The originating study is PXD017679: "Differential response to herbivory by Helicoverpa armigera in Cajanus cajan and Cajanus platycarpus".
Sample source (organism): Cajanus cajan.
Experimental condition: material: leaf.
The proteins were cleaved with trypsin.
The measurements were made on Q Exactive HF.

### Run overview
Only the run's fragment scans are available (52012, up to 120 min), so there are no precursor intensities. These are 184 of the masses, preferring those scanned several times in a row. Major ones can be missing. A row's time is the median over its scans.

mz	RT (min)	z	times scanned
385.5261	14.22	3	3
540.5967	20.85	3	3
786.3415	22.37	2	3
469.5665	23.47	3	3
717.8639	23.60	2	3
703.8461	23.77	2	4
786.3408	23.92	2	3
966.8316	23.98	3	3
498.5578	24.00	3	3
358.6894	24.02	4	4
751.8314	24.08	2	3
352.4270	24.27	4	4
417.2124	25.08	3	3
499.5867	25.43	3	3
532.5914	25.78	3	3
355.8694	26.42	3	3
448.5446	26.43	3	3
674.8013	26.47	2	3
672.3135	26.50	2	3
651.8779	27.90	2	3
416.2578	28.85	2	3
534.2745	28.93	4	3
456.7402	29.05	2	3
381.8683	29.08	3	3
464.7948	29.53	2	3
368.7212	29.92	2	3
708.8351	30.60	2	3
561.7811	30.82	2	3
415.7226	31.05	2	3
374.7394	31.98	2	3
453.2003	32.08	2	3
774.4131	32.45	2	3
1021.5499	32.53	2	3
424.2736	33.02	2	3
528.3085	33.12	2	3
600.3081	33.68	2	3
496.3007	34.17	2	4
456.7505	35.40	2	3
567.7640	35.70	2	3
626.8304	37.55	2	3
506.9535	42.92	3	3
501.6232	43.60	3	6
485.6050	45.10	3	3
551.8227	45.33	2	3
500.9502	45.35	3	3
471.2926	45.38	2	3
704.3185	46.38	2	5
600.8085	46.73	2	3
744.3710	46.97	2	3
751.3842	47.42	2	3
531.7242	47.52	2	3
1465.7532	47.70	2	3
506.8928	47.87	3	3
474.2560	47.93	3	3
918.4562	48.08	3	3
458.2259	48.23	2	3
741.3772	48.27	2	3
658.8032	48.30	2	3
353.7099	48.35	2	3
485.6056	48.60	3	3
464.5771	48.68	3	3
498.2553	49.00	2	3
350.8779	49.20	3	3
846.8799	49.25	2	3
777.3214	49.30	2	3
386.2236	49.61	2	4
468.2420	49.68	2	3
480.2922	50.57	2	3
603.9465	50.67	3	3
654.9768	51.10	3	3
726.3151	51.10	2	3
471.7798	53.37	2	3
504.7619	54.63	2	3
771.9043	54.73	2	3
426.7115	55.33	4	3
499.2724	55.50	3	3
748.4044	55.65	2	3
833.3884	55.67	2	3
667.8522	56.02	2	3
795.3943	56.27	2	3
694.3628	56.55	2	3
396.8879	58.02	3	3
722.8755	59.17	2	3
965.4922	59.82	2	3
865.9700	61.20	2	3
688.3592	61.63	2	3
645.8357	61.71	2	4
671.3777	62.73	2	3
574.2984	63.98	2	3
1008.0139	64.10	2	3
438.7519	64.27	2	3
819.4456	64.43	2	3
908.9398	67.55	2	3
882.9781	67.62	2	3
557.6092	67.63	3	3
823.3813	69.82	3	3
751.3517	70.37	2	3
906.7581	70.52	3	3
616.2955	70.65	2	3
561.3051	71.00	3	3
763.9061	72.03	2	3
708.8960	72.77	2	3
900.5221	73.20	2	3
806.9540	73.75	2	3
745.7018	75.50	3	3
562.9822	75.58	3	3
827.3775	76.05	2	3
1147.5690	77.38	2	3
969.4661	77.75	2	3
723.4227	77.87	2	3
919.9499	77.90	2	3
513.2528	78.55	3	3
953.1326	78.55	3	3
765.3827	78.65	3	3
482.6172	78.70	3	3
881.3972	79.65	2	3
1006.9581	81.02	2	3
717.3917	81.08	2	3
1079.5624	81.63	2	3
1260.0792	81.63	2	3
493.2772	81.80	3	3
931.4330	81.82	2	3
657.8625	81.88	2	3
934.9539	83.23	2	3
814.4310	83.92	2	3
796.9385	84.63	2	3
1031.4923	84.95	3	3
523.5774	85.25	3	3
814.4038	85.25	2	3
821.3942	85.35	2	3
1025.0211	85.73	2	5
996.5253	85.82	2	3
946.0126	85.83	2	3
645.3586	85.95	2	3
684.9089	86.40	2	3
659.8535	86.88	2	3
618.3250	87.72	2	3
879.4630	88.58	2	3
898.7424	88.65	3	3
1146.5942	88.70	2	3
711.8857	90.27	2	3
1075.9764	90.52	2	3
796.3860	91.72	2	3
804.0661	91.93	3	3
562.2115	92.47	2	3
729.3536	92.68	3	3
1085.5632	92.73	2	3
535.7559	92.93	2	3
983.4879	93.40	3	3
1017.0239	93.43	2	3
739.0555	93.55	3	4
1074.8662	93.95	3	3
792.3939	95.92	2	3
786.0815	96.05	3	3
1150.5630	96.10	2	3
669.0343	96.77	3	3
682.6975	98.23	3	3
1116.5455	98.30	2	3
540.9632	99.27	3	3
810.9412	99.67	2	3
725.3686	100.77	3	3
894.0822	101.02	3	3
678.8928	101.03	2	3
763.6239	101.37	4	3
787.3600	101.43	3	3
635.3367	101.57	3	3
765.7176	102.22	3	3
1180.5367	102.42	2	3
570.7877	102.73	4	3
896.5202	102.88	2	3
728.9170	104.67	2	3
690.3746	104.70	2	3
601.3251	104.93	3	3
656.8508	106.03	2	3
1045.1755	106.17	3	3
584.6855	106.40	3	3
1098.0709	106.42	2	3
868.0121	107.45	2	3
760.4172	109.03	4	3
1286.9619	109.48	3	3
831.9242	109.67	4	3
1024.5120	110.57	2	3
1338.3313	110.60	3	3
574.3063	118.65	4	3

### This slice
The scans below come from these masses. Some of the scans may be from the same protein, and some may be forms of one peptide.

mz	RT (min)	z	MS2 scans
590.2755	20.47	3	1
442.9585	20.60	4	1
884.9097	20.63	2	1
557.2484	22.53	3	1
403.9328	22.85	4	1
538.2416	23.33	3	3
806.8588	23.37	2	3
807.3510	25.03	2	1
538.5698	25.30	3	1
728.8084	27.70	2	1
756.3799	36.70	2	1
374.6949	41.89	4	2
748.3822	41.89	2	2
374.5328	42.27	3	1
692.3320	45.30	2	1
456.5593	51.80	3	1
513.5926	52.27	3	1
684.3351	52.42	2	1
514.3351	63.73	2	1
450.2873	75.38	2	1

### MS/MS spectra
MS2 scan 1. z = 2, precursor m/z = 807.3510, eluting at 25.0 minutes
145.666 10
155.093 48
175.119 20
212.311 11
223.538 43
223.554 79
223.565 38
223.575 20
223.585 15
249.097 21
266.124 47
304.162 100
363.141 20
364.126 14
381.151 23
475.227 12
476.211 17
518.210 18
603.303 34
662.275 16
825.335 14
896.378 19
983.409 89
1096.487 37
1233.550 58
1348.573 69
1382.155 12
Peak annotations: 175.119 (y1), 249.097 (b2-NH3), 266.124 (b2), 304.162 (y2), 363.141 (b3-H2O), 364.126 (b3-NH3), 381.151 (b3), 476.211 (y4), 518.210 (b4), 662.275 (y6), 825.335 (y7), 896.378 (y8), 983.409 (y9), 1096.487 (y10), 1233.550 (y11), 1348.573 (y12)
Ranked matches: {"HQDHISAYGEGN[Deamidated]ER": 0.99}
Protein: Glutamine synthetase (KK1_005408, A0A151U0G8)

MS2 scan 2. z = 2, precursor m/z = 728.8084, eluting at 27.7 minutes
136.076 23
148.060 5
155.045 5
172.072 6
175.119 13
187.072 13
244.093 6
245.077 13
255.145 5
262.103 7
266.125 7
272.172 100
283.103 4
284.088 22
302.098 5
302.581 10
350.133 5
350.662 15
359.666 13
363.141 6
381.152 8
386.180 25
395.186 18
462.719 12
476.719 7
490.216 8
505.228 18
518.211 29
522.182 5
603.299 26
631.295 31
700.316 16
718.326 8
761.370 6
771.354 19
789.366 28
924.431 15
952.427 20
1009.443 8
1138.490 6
Compared with scan 1, the neutral mass is about 157.09 Da lighter. Shared peaks include that scan's b2, b3 and b4.
Peak annotations: 136.076 (immonium Y), 148.060 (y1), 172.072 (internal GN), 187.072 (internal GE), 244.093 (y2-H2O), 245.077 (y2-NH3), 262.103 (y2), 266.125 (b2), 302.098 (y3-NH3), 350.133 (internal YGE), 350.662 (b6-H2O(2+)), 359.666 (b6(2+)), 363.141 (b3-H2O), 381.152 (b3), 386.180 (b7-H2O(2+)), 395.186 (b7(2+)), 476.719 (b8(2+)), 490.216 (a4), 505.228 (b9(2+)), 518.211 (b4), 603.299 (a5), 631.295 (b5), 700.316 (b6-H2O), 718.326 (b6), 761.370 (a7), 771.354 (b7-H2O), 789.366 (b7), 924.431 (a8), 952.427 (b8), 1009.443 (b9), 1138.490 (b10)
Ranked matches: {"HQDHISAYGEGNE": 0.99}
Protein: Glutamine synthetase (KK1_005408, A0A151U0G8)

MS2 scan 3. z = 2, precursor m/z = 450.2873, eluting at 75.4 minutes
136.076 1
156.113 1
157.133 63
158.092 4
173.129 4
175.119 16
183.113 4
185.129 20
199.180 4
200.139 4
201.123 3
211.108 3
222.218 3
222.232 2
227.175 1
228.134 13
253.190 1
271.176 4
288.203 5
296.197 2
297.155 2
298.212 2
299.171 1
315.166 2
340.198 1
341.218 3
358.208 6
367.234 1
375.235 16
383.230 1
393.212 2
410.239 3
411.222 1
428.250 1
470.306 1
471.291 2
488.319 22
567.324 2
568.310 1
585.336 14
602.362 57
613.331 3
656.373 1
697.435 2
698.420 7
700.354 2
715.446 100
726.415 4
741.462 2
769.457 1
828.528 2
Peak annotations: 157.133 (a2), 158.092 (y1-NH3), 173.129 (internal LS-CO), 175.119 (y1), 183.113 (internal LS-H2O), 185.129 (b2), 199.180 (internal IL-CO), 200.139 (internal LN-CO), 201.123 (internal LS), 227.175 (internal IL), 228.134 (internal LN), 271.176 (y2-NH3), 288.203 (y2), 297.155 (internal NLS-H2O), 298.212 (b3), 315.166 (internal NLS), 341.218 (internal ILN), 358.208 (y3-NH3), 375.235 (y3), 428.250 (internal LNLS), 470.306 (y4-H2O), 471.291 (y4-NH3), 488.319 (y4), 585.336 (y5-NH3), 602.362 (y5), 697.435 (y6-H2O), 698.420 (y6-NH3), 715.446 (y6), 828.528 (y7)
Ranked matches: {"AILNLSLR": 0.99}
Protein: Glutamine synthetase (KK1_005408, A0A151U0G8)

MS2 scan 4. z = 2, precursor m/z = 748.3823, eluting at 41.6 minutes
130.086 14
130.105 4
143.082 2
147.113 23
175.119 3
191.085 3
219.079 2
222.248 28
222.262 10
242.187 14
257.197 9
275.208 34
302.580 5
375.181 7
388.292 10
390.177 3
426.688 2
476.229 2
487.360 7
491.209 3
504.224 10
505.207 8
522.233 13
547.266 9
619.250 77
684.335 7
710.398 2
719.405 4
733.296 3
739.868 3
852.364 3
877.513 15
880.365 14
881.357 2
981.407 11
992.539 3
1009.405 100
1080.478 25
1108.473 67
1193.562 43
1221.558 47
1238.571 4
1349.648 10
Peak annotations: 130.086 (y1-NH3), 147.113 (y1), 191.085 (a2), 219.079 (b2), 242.187 (internal IK), 257.197 (y2-H2O), 275.208 (y2), 375.181 (b3), 388.292 (y3), 476.229 (a4), 487.360 (y4), 504.224 (b4), 505.207 (b9(2+)), 619.250 (b5), 733.296 (b7), 739.868 (p-NH3(2+)), 852.364 (a8), 877.513 (y8), 880.365 (b8), 981.407 (a9), 992.539 (y9), 1009.405 (b9), 1080.478 (a10), 1108.473 (b10), 1193.562 (a11), 1221.558 (b11), 1349.648 (b12)
Ranked matches: {"SMREDGGFEVIKK": 0.99}
Protein: Glutamine synthetase (KK1_005408, A0A151U0G8)

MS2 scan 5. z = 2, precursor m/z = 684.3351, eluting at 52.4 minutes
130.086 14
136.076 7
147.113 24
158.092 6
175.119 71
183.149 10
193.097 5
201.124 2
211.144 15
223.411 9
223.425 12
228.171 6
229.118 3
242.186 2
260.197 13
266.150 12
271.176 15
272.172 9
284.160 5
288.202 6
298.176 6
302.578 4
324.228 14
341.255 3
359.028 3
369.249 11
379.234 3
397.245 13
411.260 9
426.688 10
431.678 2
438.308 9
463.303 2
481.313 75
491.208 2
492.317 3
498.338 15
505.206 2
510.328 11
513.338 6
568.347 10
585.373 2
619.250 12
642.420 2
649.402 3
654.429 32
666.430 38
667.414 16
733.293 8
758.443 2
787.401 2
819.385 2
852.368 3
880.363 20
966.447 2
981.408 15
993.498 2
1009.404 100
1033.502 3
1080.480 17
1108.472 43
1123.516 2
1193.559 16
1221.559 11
Compared with scan 4, the neutral mass is about 128.09 Da lighter. Shared peaks include that scan's b5, b7, b8, b9, b9(2+), b10, b11 and y1. Moved by the same mass: scan 4's y3 to 260.197 (y2 here).
Peak annotations: 130.086 (y1-NH3), 147.113 (y1), 242.186 (y2-H2O), 260.197 (y2), 341.255 (y3-H2O), 431.678 (b8-H2O(2+)), 505.206 (b9(2+)), 619.250 (b5), 733.293 (b7), 852.368 (a8), 880.363 (b8), 981.408 (a9), 993.498 (y9), 1009.404 (b9), 1080.480 (a10), 1108.472 (b10), 1193.559 (a11), 1221.559 (b11)
Ranked matches: {"SMREDGGFEVIK": 0.99}
Protein: Glutamine synthetase (KK1_005408, A0A151U0G8)

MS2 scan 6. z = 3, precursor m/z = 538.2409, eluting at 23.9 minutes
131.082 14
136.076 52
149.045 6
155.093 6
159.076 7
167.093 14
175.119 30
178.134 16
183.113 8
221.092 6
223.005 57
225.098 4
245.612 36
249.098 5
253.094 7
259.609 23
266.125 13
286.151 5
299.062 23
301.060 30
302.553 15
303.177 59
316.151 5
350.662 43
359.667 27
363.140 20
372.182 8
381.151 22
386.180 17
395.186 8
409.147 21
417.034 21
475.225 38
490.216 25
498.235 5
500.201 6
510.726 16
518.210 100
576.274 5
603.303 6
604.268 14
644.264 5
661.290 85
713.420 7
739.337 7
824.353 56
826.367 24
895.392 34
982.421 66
Relative to scan 1, the neutral mass is about 0.99 Da lighter. Recurring here: that scan's b2, b3, b4 and y1. Shifted by that mass: scan 1's y4 to 475.225, y6 to 661.290, y7 to 824.353, y8 to 895.392, y9 to 982.421.
Peak annotations: 131.082 (internal SA-CO), 136.076 (immonium Y), 159.076 (internal SA), 175.119 (y1), 221.092 (internal YG), 225.098 (internal DH-CO), 249.098 (b2-NH3), 253.094 (internal DH), 259.609 (b4(2+)), 266.125 (b2), 286.151 (y2-H2O), 316.151 (b5(2+)), 350.662 (b6-H2O(2+)), 359.667 (b6(2+)), 363.140 (b3-H2O), 381.151 (b3), 386.180 (b7-H2O(2+)), 395.186 (b7(2+)), 475.225 (y4), 490.216 (a4), 500.201 (b4-H2O), 518.210 (b4), 604.268 (y5), 644.264 (y6-NH3), 661.290 (y6), 824.353 (y7), 895.392 (y8), 982.421 (y9)
Ranked matches: {"HQDHISAYGEGNER": 0.99}
Protein: Glutamine synthetase (KK1_005408, A0A151U0G8)

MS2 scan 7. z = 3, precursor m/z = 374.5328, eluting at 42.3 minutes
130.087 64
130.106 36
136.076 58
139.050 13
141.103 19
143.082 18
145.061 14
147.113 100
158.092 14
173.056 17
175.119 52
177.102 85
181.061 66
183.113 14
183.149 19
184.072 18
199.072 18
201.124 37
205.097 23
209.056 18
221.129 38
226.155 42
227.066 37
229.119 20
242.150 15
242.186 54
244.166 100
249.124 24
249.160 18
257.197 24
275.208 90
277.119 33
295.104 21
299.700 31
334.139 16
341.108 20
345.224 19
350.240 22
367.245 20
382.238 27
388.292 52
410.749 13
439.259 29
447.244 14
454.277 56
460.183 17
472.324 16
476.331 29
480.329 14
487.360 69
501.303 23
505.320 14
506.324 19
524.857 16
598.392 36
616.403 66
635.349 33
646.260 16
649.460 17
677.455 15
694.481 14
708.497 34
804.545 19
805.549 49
Compared with scan 4, this peptide measures about 374.17 Da lighter. The peaks in common include that scan's y1, y2, y3 and y4.
Peak annotations: 130.087 (y1-NH3), 147.113 (y1), 227.066 (b2-H2O), 257.197 (y2-H2O), 275.208 (y2), 299.700 (y5-H2O(2+)), 334.139 (internal GFE), 341.108 (b4-H2O), 382.238 (y6(2+)), 388.292 (y3), 410.749 (y7(2+)), 439.259 (y8(2+)), 487.360 (y4), 598.392 (y5-H2O), 616.403 (y5)
Ranked matches: {"EDGGFEVIKK": 0.99}
Protein: Glutamine synthetase (KK1_005408, A0A151U0G8)

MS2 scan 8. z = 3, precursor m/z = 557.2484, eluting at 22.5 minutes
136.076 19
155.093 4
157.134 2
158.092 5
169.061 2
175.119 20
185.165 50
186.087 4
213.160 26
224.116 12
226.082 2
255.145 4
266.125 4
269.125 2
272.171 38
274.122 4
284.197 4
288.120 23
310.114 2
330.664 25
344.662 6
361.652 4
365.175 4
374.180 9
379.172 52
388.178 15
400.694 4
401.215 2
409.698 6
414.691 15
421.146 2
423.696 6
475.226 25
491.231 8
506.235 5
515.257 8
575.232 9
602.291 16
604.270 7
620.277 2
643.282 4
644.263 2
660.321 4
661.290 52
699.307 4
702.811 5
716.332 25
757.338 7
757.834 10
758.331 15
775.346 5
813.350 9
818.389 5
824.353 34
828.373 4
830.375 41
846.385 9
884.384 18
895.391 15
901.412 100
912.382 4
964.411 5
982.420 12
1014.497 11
Compared with scan 6, the neutral mass is about 57.02 Da heavier. The peaks in common include scan 6's b2, y1, y4, y5, y6, y7, y8 and y9. Moved by the same mass, divided by the ion's charge: scan 6's b4 to 575.232, b4(2+) to 288.120, b5(2+) to 344.662, b6(2+) to 388.178, b7(2+) to 423.696.
Peak annotations: 136.076 (immonium Y), 158.092 (y1-NH3), 175.119 (y1), 266.125 (b2), 288.120 (b4(2+)), 310.114 (internal DH[Carbamidomethyl]), 344.662 (b5(2+)), 379.172 (b6-H2O(2+)), 388.178 (b6(2+)), 414.691 (b7-H2O(2+)), 423.696 (b7(2+)), 475.226 (y4), 575.232 (b4), 604.270 (y5), 643.282 (y6-H2O), 644.263 (y6-NH3), 661.290 (y6), 702.811 (y12(2+)), 757.338 (b6-H2O), 757.834 (y13-H2O(2+)), 758.331 (y13-H2O(2+) iso1), 775.346 (b6), 818.389 (a7), 824.353 (y7), 828.373 (b7-H2O), 846.385 (b7), 895.391 (y8), 964.411 (y9-H2O), 982.420 (y9)
Ranked matches: {"HQDH[Carbamidomethyl]ISAYGEGNER": 0.60, "HQD[Carbamidomethyl]HISAYGEGNER": 0.15}
The peaks do not settle the modification site.
Protein: Glutamine synthetase (KK1_005408, A0A151U0G8), if the peptide is right

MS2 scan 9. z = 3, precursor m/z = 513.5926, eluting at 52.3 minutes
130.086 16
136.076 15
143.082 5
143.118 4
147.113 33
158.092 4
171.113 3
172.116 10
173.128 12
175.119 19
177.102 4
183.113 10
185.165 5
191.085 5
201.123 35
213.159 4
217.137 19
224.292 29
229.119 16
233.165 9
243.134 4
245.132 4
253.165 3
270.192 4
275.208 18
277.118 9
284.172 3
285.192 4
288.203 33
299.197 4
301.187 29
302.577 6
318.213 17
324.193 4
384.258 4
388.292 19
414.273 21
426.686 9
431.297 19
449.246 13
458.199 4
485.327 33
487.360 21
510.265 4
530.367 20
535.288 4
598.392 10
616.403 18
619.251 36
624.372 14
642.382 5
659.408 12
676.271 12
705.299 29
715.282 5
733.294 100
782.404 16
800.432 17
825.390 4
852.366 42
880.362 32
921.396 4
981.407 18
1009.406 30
Against scan 4, this peptide measures about 43.01 Da heavier. Shared peaks include scan 4's b5, b7, b8, b9 and y1. Shifted by that mass: scan 4's y2 to 318.213, y3 to 431.297, y4 to 530.367.
Peak annotations: 130.086 (y1-NH3), 147.113 (y1), 185.165 (internal VI-CO), 191.085 (a2), 201.123 (internal EV-CO), 213.159 (internal VI), 229.119 (internal EV), 277.118 (internal FE), 285.192 (internal IK[Carbamyl]), 301.187 (y2-NH3), 318.213 (y2), 384.258 (internal VIK[Carbamyl]), 414.273 (y3-NH3), 431.297 (y3), 458.199 (internal REDG), 530.367 (y4), 619.251 (b5), 642.382 (y5-NH3), 659.408 (y5), 676.271 (b6), 705.299 (a7), 715.282 (b7-H2O), 733.294 (b7), 852.366 (a8), 880.362 (b8), 981.407 (a9), 1009.406 (b9)
Ranked matches: {"SMREDGGFEVIK[Carbamyl]K": 0.90}
Protein: Glutamine synthetase (KK1_005408, A0A151U0G8)

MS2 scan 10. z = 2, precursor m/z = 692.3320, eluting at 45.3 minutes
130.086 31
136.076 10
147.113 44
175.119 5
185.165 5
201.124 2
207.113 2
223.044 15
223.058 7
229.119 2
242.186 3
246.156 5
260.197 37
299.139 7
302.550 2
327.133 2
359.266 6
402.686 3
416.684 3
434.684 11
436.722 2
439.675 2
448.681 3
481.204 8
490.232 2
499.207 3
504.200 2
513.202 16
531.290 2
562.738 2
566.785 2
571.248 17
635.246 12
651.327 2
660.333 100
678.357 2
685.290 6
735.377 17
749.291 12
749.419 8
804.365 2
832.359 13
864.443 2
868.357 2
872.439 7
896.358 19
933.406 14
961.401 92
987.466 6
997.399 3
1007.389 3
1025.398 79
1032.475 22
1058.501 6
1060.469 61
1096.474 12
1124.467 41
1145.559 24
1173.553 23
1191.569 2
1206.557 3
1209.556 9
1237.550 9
Relative to scan 5, the neutral mass is about 15.99 Da heavier. Recurring here: that scan's y1 and y2. Moved by the same mass, divided by the ion's charge: scan 5's b5 to 635.246, b7 to 749.291, b8 to 896.358, b9 to 1025.398, b9(2+) to 513.202.
Peak annotations: 130.086 (y1-NH3), 147.113 (y1), 242.186 (y2-H2O), 260.197 (y2), 359.266 (y3), 439.675 (b8-H2O(2+)), 448.681 (b8(2+)), 504.200 (b9-H2O(2+)), 513.202 (b9(2+)), 562.738 (b10(2+)), 566.785 (y10-NH3(2+)), 571.248 (b5-CH4SO), 635.246 (b5), 660.333 (p-CH4SO(2+)), 685.290 (b7-CH4SO), 749.291 (b7), 749.419 (y7), 832.359 (b8-CH4SO), 864.443 (y8), 868.357 (a8), 896.358 (b8), 961.401 (b9-CH4SO), 997.399 (a9), 1007.389 (b9-H2O), 1025.398 (b9), 1060.469 (b10-CH4SO), 1096.474 (a10), 1124.467 (b10), 1173.553 (b11-CH4SO), 1209.556 (a11), 1237.550 (b11)
Ranked matches: {"SM[Oxidation]REDGGFEVIK": 0.99}
Protein: Glutamine synthetase (KK1_005408, A0A151U0G8)

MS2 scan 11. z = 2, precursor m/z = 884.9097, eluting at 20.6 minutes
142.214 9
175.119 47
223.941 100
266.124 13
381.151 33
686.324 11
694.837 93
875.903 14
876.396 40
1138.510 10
Compared with scan 6, the neutral mass is about 156.10 Da heavier. Recurring here: scan 6's b2, b3 and y1.
Peak annotations: 175.119 (y1), 266.124 (b2), 381.151 (b3), 686.324 (y12-NH3(2+)), 694.837 (y12(2+)), 875.903 (p-H2O(2+)), 876.396 (p-NH3(2+))
Ranked matches: {"HQDHISAYGEGNERR": 0.90}
Protein: Glutamine synthetase (KK1_005408, A0A151U0G8)

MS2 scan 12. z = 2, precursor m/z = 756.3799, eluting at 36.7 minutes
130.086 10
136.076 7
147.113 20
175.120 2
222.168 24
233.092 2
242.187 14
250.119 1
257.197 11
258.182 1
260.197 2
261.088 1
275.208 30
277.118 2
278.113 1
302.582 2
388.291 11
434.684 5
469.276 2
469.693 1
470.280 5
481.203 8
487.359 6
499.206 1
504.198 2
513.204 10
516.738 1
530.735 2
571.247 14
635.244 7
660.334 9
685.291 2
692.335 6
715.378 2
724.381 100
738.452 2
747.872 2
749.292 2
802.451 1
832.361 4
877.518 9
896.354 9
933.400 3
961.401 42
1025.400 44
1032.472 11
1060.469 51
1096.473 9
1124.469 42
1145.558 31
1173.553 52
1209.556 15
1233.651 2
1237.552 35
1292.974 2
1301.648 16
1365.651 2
Relative to scan 4, the neutral mass is about 16.00 Da heavier. Recurring here: scan 4's y1, y2, y3, y4 and y8. Moved by the same mass, divided by the ion's charge: that scan's b5 to 635.244, b7 to 749.292, b8 to 896.354, b9 to 1025.400, b9(2+) to 513.204.
Peak annotations: 130.086 (y1-NH3), 147.113 (y1), 257.197 (y2-H2O), 258.182 (y2-NH3), 275.208 (y2), 388.291 (y3), 487.359 (y4), 504.198 (b9-H2O(2+)), 513.204 (b9(2+)), 571.247 (b5-CH4SO), 635.244 (b5), 685.291 (b7-CH4SO), 724.381 (p-CH4SO(2+)), 747.872 (p-NH3(2+)), 749.292 (b7), 832.361 (b8-CH4SO), 877.518 (y8), 896.354 (b8), 961.401 (b9-CH4SO), 1025.400 (b9), 1060.469 (b10-CH4SO), 1096.473 (a10), 1124.469 (b10), 1173.553 (b11-CH4SO), 1209.556 (a11), 1237.552 (b11), 1301.648 (b12-CH4SO), 1365.651 (b12)
Ranked matches: {"SM[Oxidation]REDGGFEVIKK": 0.99}
Protein: Glutamine synthetase (KK1_005408, A0A151U0G8)

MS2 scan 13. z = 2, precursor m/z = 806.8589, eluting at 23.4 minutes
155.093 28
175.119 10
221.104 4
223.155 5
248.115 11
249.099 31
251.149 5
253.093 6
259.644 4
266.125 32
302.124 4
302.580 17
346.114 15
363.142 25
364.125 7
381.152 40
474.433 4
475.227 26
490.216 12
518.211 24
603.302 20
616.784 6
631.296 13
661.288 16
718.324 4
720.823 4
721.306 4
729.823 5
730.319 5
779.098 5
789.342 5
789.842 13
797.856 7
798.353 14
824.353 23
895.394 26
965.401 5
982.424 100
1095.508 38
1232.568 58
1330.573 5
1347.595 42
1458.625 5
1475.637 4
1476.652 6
The same neutral mass as scan 6, in a different charge state and at about the same time. The peaks in common include that scan's b3, b4, y1, y4, y6, y7, y8 and y9.
Peak annotations: 175.119 (y1), 223.155 (internal HI-CO), 248.115 (b2-H2O), 249.099 (b2-NH3), 251.149 (internal HI), 253.093 (internal DH), 266.125 (b2), 363.142 (b3-H2O), 364.125 (b3-NH3), 381.152 (b3), 475.227 (y4), 490.216 (a4), 518.211 (b4), 603.302 (a5), 616.784 (y11(2+)), 631.296 (b5), 661.288 (y6), 718.324 (b6), 729.823 (y13-NH3(2+)), 730.319 (y13-NH3(2+) iso1), 797.856 (p-H2O(2+)), 798.353 (p-NH3(2+)), 824.353 (y7), 895.394 (y8), 965.401 (y9-NH3), 982.424 (y9), 1095.508 (y10), 1232.568 (y11), 1330.573 (y12-NH3), 1347.595 (y12), 1458.625 (y13-NH3)
Ranked matches: {"HQDHISAYGEGNER": 0.99}
Protein: Glutamine synthetase (KK1_005408, A0A151U0G8)

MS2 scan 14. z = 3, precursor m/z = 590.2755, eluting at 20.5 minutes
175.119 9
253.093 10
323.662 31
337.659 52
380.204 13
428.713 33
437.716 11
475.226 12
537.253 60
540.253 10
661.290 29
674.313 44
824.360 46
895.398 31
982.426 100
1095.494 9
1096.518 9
Against scan 13, this peptide measures about 156.10 Da heavier. Recurring here: scan 13's y1, y4, y6, y7, y8 and y9. Moved by the same mass: that scan's b3 to 537.253 (b4 here), b4 to 674.313 (b5 here).
Peak annotations: 175.119 (y1), 253.093 (internal DH), 337.659 (b5(2+)), 428.713 (b7-H2O(2+)), 437.716 (b7(2+)), 475.226 (y4), 537.253 (b4), 661.290 (y6), 674.313 (b5), 824.360 (y7), 895.398 (y8), 982.426 (y9)
Ranked matches: {"RHQDHISAYGEGNER": 0.99}
Protein: Glutamine synthetase (KK1_005408, A0A151U0G8)

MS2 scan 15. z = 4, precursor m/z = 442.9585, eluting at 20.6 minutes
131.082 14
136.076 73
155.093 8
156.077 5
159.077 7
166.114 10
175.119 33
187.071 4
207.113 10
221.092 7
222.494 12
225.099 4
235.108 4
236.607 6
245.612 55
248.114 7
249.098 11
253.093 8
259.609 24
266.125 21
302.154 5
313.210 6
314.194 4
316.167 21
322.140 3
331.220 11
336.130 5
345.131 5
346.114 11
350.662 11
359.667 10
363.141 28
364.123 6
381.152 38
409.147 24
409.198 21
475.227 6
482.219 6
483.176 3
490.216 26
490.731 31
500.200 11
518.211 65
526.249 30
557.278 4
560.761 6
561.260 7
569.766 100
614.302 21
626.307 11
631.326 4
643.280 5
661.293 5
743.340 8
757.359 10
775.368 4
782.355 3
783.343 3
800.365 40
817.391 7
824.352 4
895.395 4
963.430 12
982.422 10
Same neutral mass as scan 11, in a different charge state and at about the same time. The peaks in common include that scan's b2, b3 and y1.
Peak annotations: 131.082 (internal SA-CO), 136.076 (immonium Y), 159.077 (internal SA), 166.114 (y2(2+)), 175.119 (y1), 187.071 (internal GE), 207.113 (internal AY-CO), 221.092 (internal YG), 225.099 (internal DH-CO), 235.108 (internal AY), 248.114 (b2-H2O), 249.098 (b2-NH3), 253.093 (internal DH), 259.609 (b4(2+)), 266.125 (b2), 313.210 (y2-H2O), 314.194 (y2-NH3), 316.167 (y5(2+)), 322.140 (internal SAY), 331.220 (y2), 350.662 (b6-H2O(2+)), 359.667 (b6(2+)), 363.141 (b3-H2O), 364.123 (b3-NH3), 381.152 (b3), 409.198 (y7(2+)), 482.219 (y8-NH3(2+)), 490.216 (a4), 490.731 (y8(2+)), 500.200 (b4-H2O), 518.211 (b4), 526.249 (y9(2+)), 557.278 (y4-NH3), 560.761 (y10-H2O(2+)), 561.260 (y10-H2O(2+) iso1), 569.766 (y10(2+)), 614.302 (y5-NH3), 626.307 (y11(2+)), 631.326 (y5), 743.340 (y6-NH3), 800.365 (y7-NH3), 817.391 (y7), 963.430 (y8-NH3)
Ranked matches: {"HQDHISAYGEGNERR": 0.99}
Protein: Glutamine synthetase (KK1_005408, A0A151U0G8)

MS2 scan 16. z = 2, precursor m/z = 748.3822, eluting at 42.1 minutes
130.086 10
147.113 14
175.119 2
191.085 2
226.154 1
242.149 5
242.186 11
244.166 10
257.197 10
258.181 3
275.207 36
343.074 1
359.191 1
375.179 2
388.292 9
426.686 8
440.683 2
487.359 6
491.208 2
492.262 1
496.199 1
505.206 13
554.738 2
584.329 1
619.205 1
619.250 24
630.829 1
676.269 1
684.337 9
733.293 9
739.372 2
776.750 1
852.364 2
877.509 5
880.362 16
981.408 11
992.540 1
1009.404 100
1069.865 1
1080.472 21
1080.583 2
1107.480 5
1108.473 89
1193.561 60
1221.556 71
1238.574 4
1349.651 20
The same precursor as scan 4. Recurring here: that scan's b11, b12, y1, y2, y3, y4, y8 and y9.
Peak annotations: 130.086 (y1-NH3), 147.113 (y1), 191.085 (a2), 242.186 (internal IK), 257.197 (y2-H2O), 258.181 (y2-NH3), 275.207 (y2), 375.179 (b3), 388.292 (y3), 440.683 (b8(2+)), 487.359 (y4), 496.199 (b9-H2O(2+)), 505.206 (b9(2+)), 554.738 (b10(2+)), 619.250 (b5), 630.829 (y11-NH3(2+)), 676.269 (b6), 733.293 (b7), 739.372 (p-H2O(2+)), 852.364 (a8), 877.509 (y8), 880.362 (b8), 981.408 (a9), 992.540 (y9), 1009.404 (b9), 1080.472 (a10), 1108.473 (b10), 1193.561 (a11), 1221.556 (b11), 1349.651 (b12)
Ranked matches: {"SMREDGGFEVIKK": 0.99}
Protein: Glutamine synthetase (KK1_005408, A0A151U0G8)

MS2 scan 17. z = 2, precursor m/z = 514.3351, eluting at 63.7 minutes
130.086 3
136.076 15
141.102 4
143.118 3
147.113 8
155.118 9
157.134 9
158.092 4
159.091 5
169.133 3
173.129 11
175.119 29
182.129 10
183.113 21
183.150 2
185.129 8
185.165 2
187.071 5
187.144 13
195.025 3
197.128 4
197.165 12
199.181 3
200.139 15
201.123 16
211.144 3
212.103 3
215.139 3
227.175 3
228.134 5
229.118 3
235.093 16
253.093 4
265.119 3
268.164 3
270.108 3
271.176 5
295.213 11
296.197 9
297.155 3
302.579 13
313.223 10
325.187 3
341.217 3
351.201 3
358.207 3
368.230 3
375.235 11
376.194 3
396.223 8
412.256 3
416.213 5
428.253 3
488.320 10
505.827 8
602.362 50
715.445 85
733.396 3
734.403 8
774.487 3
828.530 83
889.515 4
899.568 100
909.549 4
Relative to scan 3, the neutral mass is about 128.10 Da heavier. Shared peaks include scan 3's y1, y3, y4, y5, y6 and y7. Moved by the same mass: that scan's b2 to 313.223 (b3 here).
Peak annotations: 157.134 (internal AI-CO), 158.092 (y1-NH3), 173.129 (internal LS-CO), 175.119 (y1), 182.129 (b2-H2O), 183.113 (b2-NH3), 185.129 (internal AI), 199.181 (internal IL-CO), 200.139 (b2), 201.123 (internal LS), 227.175 (internal IL), 228.134 (internal LN), 271.176 (y2-NH3), 295.213 (b3-H2O), 296.197 (b3-NH3), 313.223 (b3), 341.217 (internal ILN), 358.207 (y3-NH3), 375.235 (y3), 412.256 (internal AILN), 428.253 (internal LNLS), 488.320 (y4), 602.362 (y5), 715.445 (y6), 828.530 (y7), 899.568 (y8)
Ranked matches: {"KAILNLSLR": 0.99}
Protein: Glutamine synthetase (KK1_005408, A0A151U0G8)

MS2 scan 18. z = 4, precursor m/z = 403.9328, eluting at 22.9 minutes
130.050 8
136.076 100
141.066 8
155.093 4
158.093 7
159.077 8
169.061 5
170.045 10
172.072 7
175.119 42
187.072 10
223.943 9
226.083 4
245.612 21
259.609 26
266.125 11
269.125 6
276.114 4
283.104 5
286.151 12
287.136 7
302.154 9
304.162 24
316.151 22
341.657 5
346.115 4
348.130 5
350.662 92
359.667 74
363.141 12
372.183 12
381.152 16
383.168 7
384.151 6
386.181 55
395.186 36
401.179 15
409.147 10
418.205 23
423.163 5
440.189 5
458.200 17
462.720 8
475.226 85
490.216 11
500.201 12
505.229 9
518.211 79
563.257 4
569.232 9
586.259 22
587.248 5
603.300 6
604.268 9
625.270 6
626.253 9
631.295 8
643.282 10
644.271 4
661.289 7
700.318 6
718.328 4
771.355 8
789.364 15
The same neutral mass as scan 13, in a different charge state. Recurring here: that scan's b2, b3, b4, b5, b6, y1, y4 and y6.
Peak annotations: 136.076 (immonium Y), 141.066 (internal SA-H2O), 158.093 (y1-NH3), 159.077 (internal SA), 169.061 (internal GE-H2O), 172.072 (internal GN), 175.119 (y1), 187.072 (internal GE), 259.609 (b4(2+)), 266.125 (b2), 286.151 (y2-H2O), 287.136 (y2-NH3), 304.162 (y2), 316.151 (b5(2+)), 350.662 (b6-H2O(2+)), 359.667 (b6(2+)), 363.141 (b3-H2O), 381.152 (b3), 386.181 (b7-H2O(2+)), 395.186 (b7(2+)), 401.179 (y3-NH3), 418.205 (y3), 458.200 (y4-NH3), 475.226 (y4), 490.216 (a4), 500.201 (b4-H2O), 505.229 (b9(2+)), 518.211 (b4), 586.259 (y5-H2O), 587.248 (y5-NH3), 603.300 (a5), 604.268 (y5), 631.295 (b5), 643.282 (y6-H2O), 661.289 (y6), 700.318 (b6-H2O), 718.328 (b6), 771.355 (b7-H2O), 789.364 (b7)
Ranked matches: {"HQDHISAYGEGNER": 0.99}
Protein: Glutamine synthetase (KK1_005408, A0A151U0G8)

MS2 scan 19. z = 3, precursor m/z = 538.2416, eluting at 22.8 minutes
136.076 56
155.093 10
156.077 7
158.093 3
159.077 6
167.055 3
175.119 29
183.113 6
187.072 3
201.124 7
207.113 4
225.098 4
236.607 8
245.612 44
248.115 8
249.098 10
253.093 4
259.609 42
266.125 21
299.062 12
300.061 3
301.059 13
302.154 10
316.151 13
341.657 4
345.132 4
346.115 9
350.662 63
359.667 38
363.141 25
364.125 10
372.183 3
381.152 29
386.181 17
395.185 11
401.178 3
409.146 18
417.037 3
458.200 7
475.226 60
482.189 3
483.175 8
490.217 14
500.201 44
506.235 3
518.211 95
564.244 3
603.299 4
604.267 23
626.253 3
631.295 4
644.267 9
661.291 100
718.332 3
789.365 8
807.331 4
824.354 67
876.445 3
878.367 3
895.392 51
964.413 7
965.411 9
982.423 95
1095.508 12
The same neutral mass as scan 13, at another charge. Shared peaks include that scan's b6, y1, y4, y6, y7, y8, y9 and y10.
Peak annotations: 136.076 (immonium Y), 158.093 (y1-NH3), 159.077 (internal SA), 175.119 (y1), 183.113 (internal IS-H2O), 187.072 (internal GE), 201.124 (internal IS), 225.098 (internal DH-CO), 248.115 (b2-H2O), 249.098 (b2-NH3), 253.093 (internal DH), 259.609 (b4(2+)), 266.125 (b2), 316.151 (b5(2+)), 350.662 (b6-H2O(2+)), 359.667 (b6(2+)), 363.141 (b3-H2O), 364.125 (b3-NH3), 381.152 (b3), 386.181 (b7-H2O(2+)), 395.185 (b7(2+)), 401.178 (y3-NH3), 458.200 (y4-NH3), 475.226 (y4), 490.217 (a4), 500.201 (b4-H2O), 518.211 (b4), 603.299 (a5), 604.267 (y5), 631.295 (b5), 644.267 (y6-NH3), 661.291 (y6), 718.332 (b6), 789.365 (b7), 807.331 (y7-NH3), 824.354 (y7), 878.367 (y8-NH3), 895.392 (y8), 964.413 (y9-H2O), 982.423 (y9), 1095.508 (y10)
Ranked matches: {"HQDHISAYGEGNER": 0.99}
Protein: Glutamine synthetase (KK1_005408, A0A151U0G8)

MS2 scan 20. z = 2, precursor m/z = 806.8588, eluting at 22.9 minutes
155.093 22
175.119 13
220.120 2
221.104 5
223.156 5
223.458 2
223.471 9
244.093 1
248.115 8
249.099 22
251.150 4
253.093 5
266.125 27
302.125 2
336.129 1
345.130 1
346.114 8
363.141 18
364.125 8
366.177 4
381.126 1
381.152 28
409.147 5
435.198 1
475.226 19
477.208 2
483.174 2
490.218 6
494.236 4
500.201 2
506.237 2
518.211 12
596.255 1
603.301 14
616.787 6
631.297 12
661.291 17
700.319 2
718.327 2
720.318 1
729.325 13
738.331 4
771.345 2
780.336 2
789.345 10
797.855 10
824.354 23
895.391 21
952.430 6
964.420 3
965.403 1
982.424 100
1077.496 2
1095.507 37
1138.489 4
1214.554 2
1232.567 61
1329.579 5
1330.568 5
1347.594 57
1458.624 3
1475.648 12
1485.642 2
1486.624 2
The same neutral mass as scan 19, at another charge and at about the same time. Recurring here: that scan's b6, y1, y4, y6, y7, y8, y9 and y10.
Peak annotations: 175.119 (y1), 223.156 (internal HI-CO), 244.093 (internal QD), 248.115 (b2-H2O), 249.099 (b2-NH3), 251.150 (internal HI), 253.093 (internal DH), 266.125 (b2), 363.141 (b3-H2O), 364.125 (b3-NH3), 366.177 (internal DHI), 381.152 (b3), 475.226 (y4), 490.218 (a4), 494.236 (internal QDHI), 500.201 (b4-H2O), 518.211 (b4), 603.301 (a5), 616.787 (y11(2+)), 631.297 (b5), 661.291 (y6), 700.319 (b6-H2O), 718.327 (b6), 729.325 (y13-H2O(2+)), 738.331 (y13(2+)), 797.855 (p-H2O(2+)), 824.354 (y7), 895.391 (y8), 952.430 (b8), 964.420 (y9-H2O), 965.403 (y9-NH3), 982.424 (y9), 1077.496 (y10-H2O), 1095.507 (y10), 1138.489 (b10), 1214.554 (y11-H2O), 1232.567 (y11), 1329.579 (y12-H2O), 1330.568 (y12-NH3), 1347.594 (y12), 1458.624 (y13-NH3), 1475.648 (y13)
Ranked matches: {"HQDHISAYGEGNER": 0.99}
Protein: Glutamine synthetase (KK1_005408, A0A151U0G8)

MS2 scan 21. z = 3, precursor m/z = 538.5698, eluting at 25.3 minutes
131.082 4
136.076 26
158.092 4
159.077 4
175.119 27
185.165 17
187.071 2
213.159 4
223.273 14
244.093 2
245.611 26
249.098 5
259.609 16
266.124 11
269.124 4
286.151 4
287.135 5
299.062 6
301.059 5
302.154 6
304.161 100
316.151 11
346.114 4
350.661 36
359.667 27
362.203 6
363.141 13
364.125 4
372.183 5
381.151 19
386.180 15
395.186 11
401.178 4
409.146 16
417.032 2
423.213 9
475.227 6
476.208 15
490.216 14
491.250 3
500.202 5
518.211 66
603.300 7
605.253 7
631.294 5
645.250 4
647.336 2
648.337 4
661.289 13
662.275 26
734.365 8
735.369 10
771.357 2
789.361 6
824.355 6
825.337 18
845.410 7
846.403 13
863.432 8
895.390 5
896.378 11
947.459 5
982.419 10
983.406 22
Same neutral mass as scan 1, in a different charge state and at about the same time. Recurring here: scan 1's b4, y1, y2, y4, y6, y7, y8 and y9.
Peak annotations: 131.082 (internal SA-CO), 136.076 (immonium Y), 158.092 (y1-NH3), 159.077 (internal SA), 175.119 (y1), 187.071 (internal GE), 244.093 (internal QD), 249.098 (b2-NH3), 259.609 (b4(2+)), 266.124 (b2), 286.151 (y2-H2O), 287.135 (y2-NH3), 304.161 (y2), 316.151 (b5(2+)), 350.661 (b6-H2O(2+)), 359.667 (b6(2+)), 363.141 (b3-H2O), 364.125 (b3-NH3), 381.151 (b3), 386.180 (b7-H2O(2+)), 395.186 (b7(2+)), 401.178 (y3-H2O), 476.208 (y4), 490.216 (a4), 500.202 (b4-H2O), 518.211 (b4), 603.300 (a5), 605.253 (y5), 631.294 (b5), 645.250 (y6-NH3), 662.275 (y6), 771.357 (b7-H2O), 789.361 (b7), 825.337 (y7), 896.378 (y8), 983.406 (y9)
Ranked matches: {"HQDHISAYGEGN[Deamidated]ER": 0.99}
Protein: Glutamine synthetase (KK1_005408, A0A151U0G8)

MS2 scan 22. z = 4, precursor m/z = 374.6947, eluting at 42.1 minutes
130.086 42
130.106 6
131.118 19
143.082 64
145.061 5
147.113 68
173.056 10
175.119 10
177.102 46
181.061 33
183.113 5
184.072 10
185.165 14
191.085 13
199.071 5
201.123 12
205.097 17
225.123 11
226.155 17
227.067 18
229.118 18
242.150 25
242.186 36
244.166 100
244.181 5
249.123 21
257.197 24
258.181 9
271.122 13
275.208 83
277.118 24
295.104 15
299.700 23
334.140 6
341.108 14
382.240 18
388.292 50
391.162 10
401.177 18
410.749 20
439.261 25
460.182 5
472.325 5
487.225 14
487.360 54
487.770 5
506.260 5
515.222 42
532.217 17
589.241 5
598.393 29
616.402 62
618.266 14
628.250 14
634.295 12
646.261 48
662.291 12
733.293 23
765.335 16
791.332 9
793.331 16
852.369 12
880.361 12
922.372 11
The same neutral mass as scan 16, in a different charge state and at about the same time. Shared peaks include scan 16's b7, b8, y1, y2, y3 and y4.
Peak annotations: 130.086 (y1-NH3), 147.113 (y1), 191.085 (a2), 244.181 (y4(2+)), 257.197 (y2-H2O), 258.181 (y2-NH3), 275.208 (y2), 299.700 (y5-H2O(2+)), 334.140 (internal GFE), 382.240 (y6(2+)), 388.292 (y3), 391.162 (internal GGFE), 401.177 (internal RED), 410.749 (y7(2+)), 439.261 (y8(2+)), 487.360 (y4), 487.770 (y9-H2O(2+)), 532.217 (internal MRED), 598.393 (y5-H2O), 616.402 (y5), 733.293 (b7), 852.369 (a8), 880.361 (b8)
Ranked matches: {"SMREDGGFEVIKK": 0.99}
Protein: Glutamine synthetase (KK1_005408, A0A151U0G8)

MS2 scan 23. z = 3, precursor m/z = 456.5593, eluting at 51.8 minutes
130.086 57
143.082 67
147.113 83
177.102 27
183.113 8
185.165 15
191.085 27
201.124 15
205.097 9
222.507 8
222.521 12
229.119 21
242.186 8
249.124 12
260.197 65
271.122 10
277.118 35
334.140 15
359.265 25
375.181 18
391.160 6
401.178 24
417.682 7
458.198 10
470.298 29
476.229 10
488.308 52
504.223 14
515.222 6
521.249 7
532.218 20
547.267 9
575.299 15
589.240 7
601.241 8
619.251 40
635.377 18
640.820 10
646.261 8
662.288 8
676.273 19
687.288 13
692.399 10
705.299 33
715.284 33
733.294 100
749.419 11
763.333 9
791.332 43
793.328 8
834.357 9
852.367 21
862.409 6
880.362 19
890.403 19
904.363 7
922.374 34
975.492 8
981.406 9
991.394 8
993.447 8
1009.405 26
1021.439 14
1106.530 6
The same neutral mass as scan 5, in a different charge state. Recurring here: that scan's b5, b7, b8, b9, y1 and y2.
Peak annotations: 130.086 (y1-NH3), 147.113 (y1), 177.102 (internal GF-CO), 191.085 (a2), 201.124 (internal EV-CO), 205.097 (internal GF), 229.119 (internal EV), 242.186 (y2-H2O), 249.124 (internal FE-CO), 260.197 (y2), 277.118 (internal FE), 334.140 (internal GFE), 359.265 (y3), 375.181 (b3), 391.160 (internal GGFE), 401.178 (internal RED), 458.198 (internal REDG), 470.298 (y4-H2O), 476.229 (a4), 488.308 (y4), 504.223 (b4), 532.218 (internal MRED), 575.299 (y10(2+)), 601.241 (b5-H2O), 619.251 (b5), 635.377 (y5), 640.820 (y11(2+)), 676.273 (b6), 692.399 (y6), 705.299 (a7), 715.284 (b7-H2O), 733.294 (b7), 749.419 (y7), 852.367 (a8), 880.362 (b8), 981.406 (a9), 991.394 (b9-H2O), 1009.405 (b9)
Ranked matches: {"SMREDGGFEVIK": 0.99}
Protein: Glutamine synthetase (KK1_005408, A0A151U0G8)

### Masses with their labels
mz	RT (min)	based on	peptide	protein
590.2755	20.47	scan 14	RHQDHISAYGEGNER	Glutamine synthetase (A0A151U0G8)
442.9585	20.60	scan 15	HQDHISAYGEGNERR	Glutamine synthetase (A0A151U0G8)
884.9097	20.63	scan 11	HQDHISAYGEGNERR	Glutamine synthetase (A0A151U0G8)
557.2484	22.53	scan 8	HQDH[Carbamidomethyl]ISAYGEGNER (uncertain)	Glutamine synthetase (A0A151U0G8), if the peptide is right
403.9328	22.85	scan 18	HQDHISAYGEGNER	Glutamine synthetase (A0A151U0G8)
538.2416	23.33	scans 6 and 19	HQDHISAYGEGNER	Glutamine synthetase (A0A151U0G8)
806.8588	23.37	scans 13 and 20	HQDHISAYGEGNER	Glutamine synthetase (A0A151U0G8)
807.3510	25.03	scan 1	HQDHISAYGEGN[Deamidated]ER	Glutamine synthetase (A0A151U0G8)
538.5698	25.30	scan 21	HQDHISAYGEGN[Deamidated]ER	Glutamine synthetase (A0A151U0G8)
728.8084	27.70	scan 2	HQDHISAYGEGNE	Glutamine synthetase (A0A151U0G8)
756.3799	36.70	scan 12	SM[Oxidation]REDGGFEVIKK	Glutamine synthetase (A0A151U0G8)
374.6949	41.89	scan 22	SMREDGGFEVIKK	Glutamine synthetase (A0A151U0G8)
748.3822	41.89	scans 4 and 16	SMREDGGFEVIKK	Glutamine synthetase (A0A151U0G8)
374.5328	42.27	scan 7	EDGGFEVIKK	Glutamine synthetase (A0A151U0G8)
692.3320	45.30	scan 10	SM[Oxidation]REDGGFEVIK	Glutamine synthetase (A0A151U0G8)
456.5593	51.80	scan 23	SMREDGGFEVIK	Glutamine synthetase (A0A151U0G8)
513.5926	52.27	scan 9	SMREDGGFEVIK[Carbamyl]K	Glutamine synthetase (A0A151U0G8)
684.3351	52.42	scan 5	SMREDGGFEVIK	Glutamine synthetase (A0A151U0G8)
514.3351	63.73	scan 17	KAILNLSLR	Glutamine synthetase (A0A151U0G8)
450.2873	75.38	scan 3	AILNLSLR	Glutamine synthetase (A0A151U0G8)

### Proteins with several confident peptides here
- Scans 1, 2, 3, 4, 5, 6, 7, 9, 10, 11, 12, 13, 14, 15, 16, 17, 18, 19, 20, 21, 22 and 23: 9 peptides of Glutamine synthetase (KK1_005408, A0A151U0G8). These scans cover residues 316-351 of its 432 residues. Scan 8 may belong here too.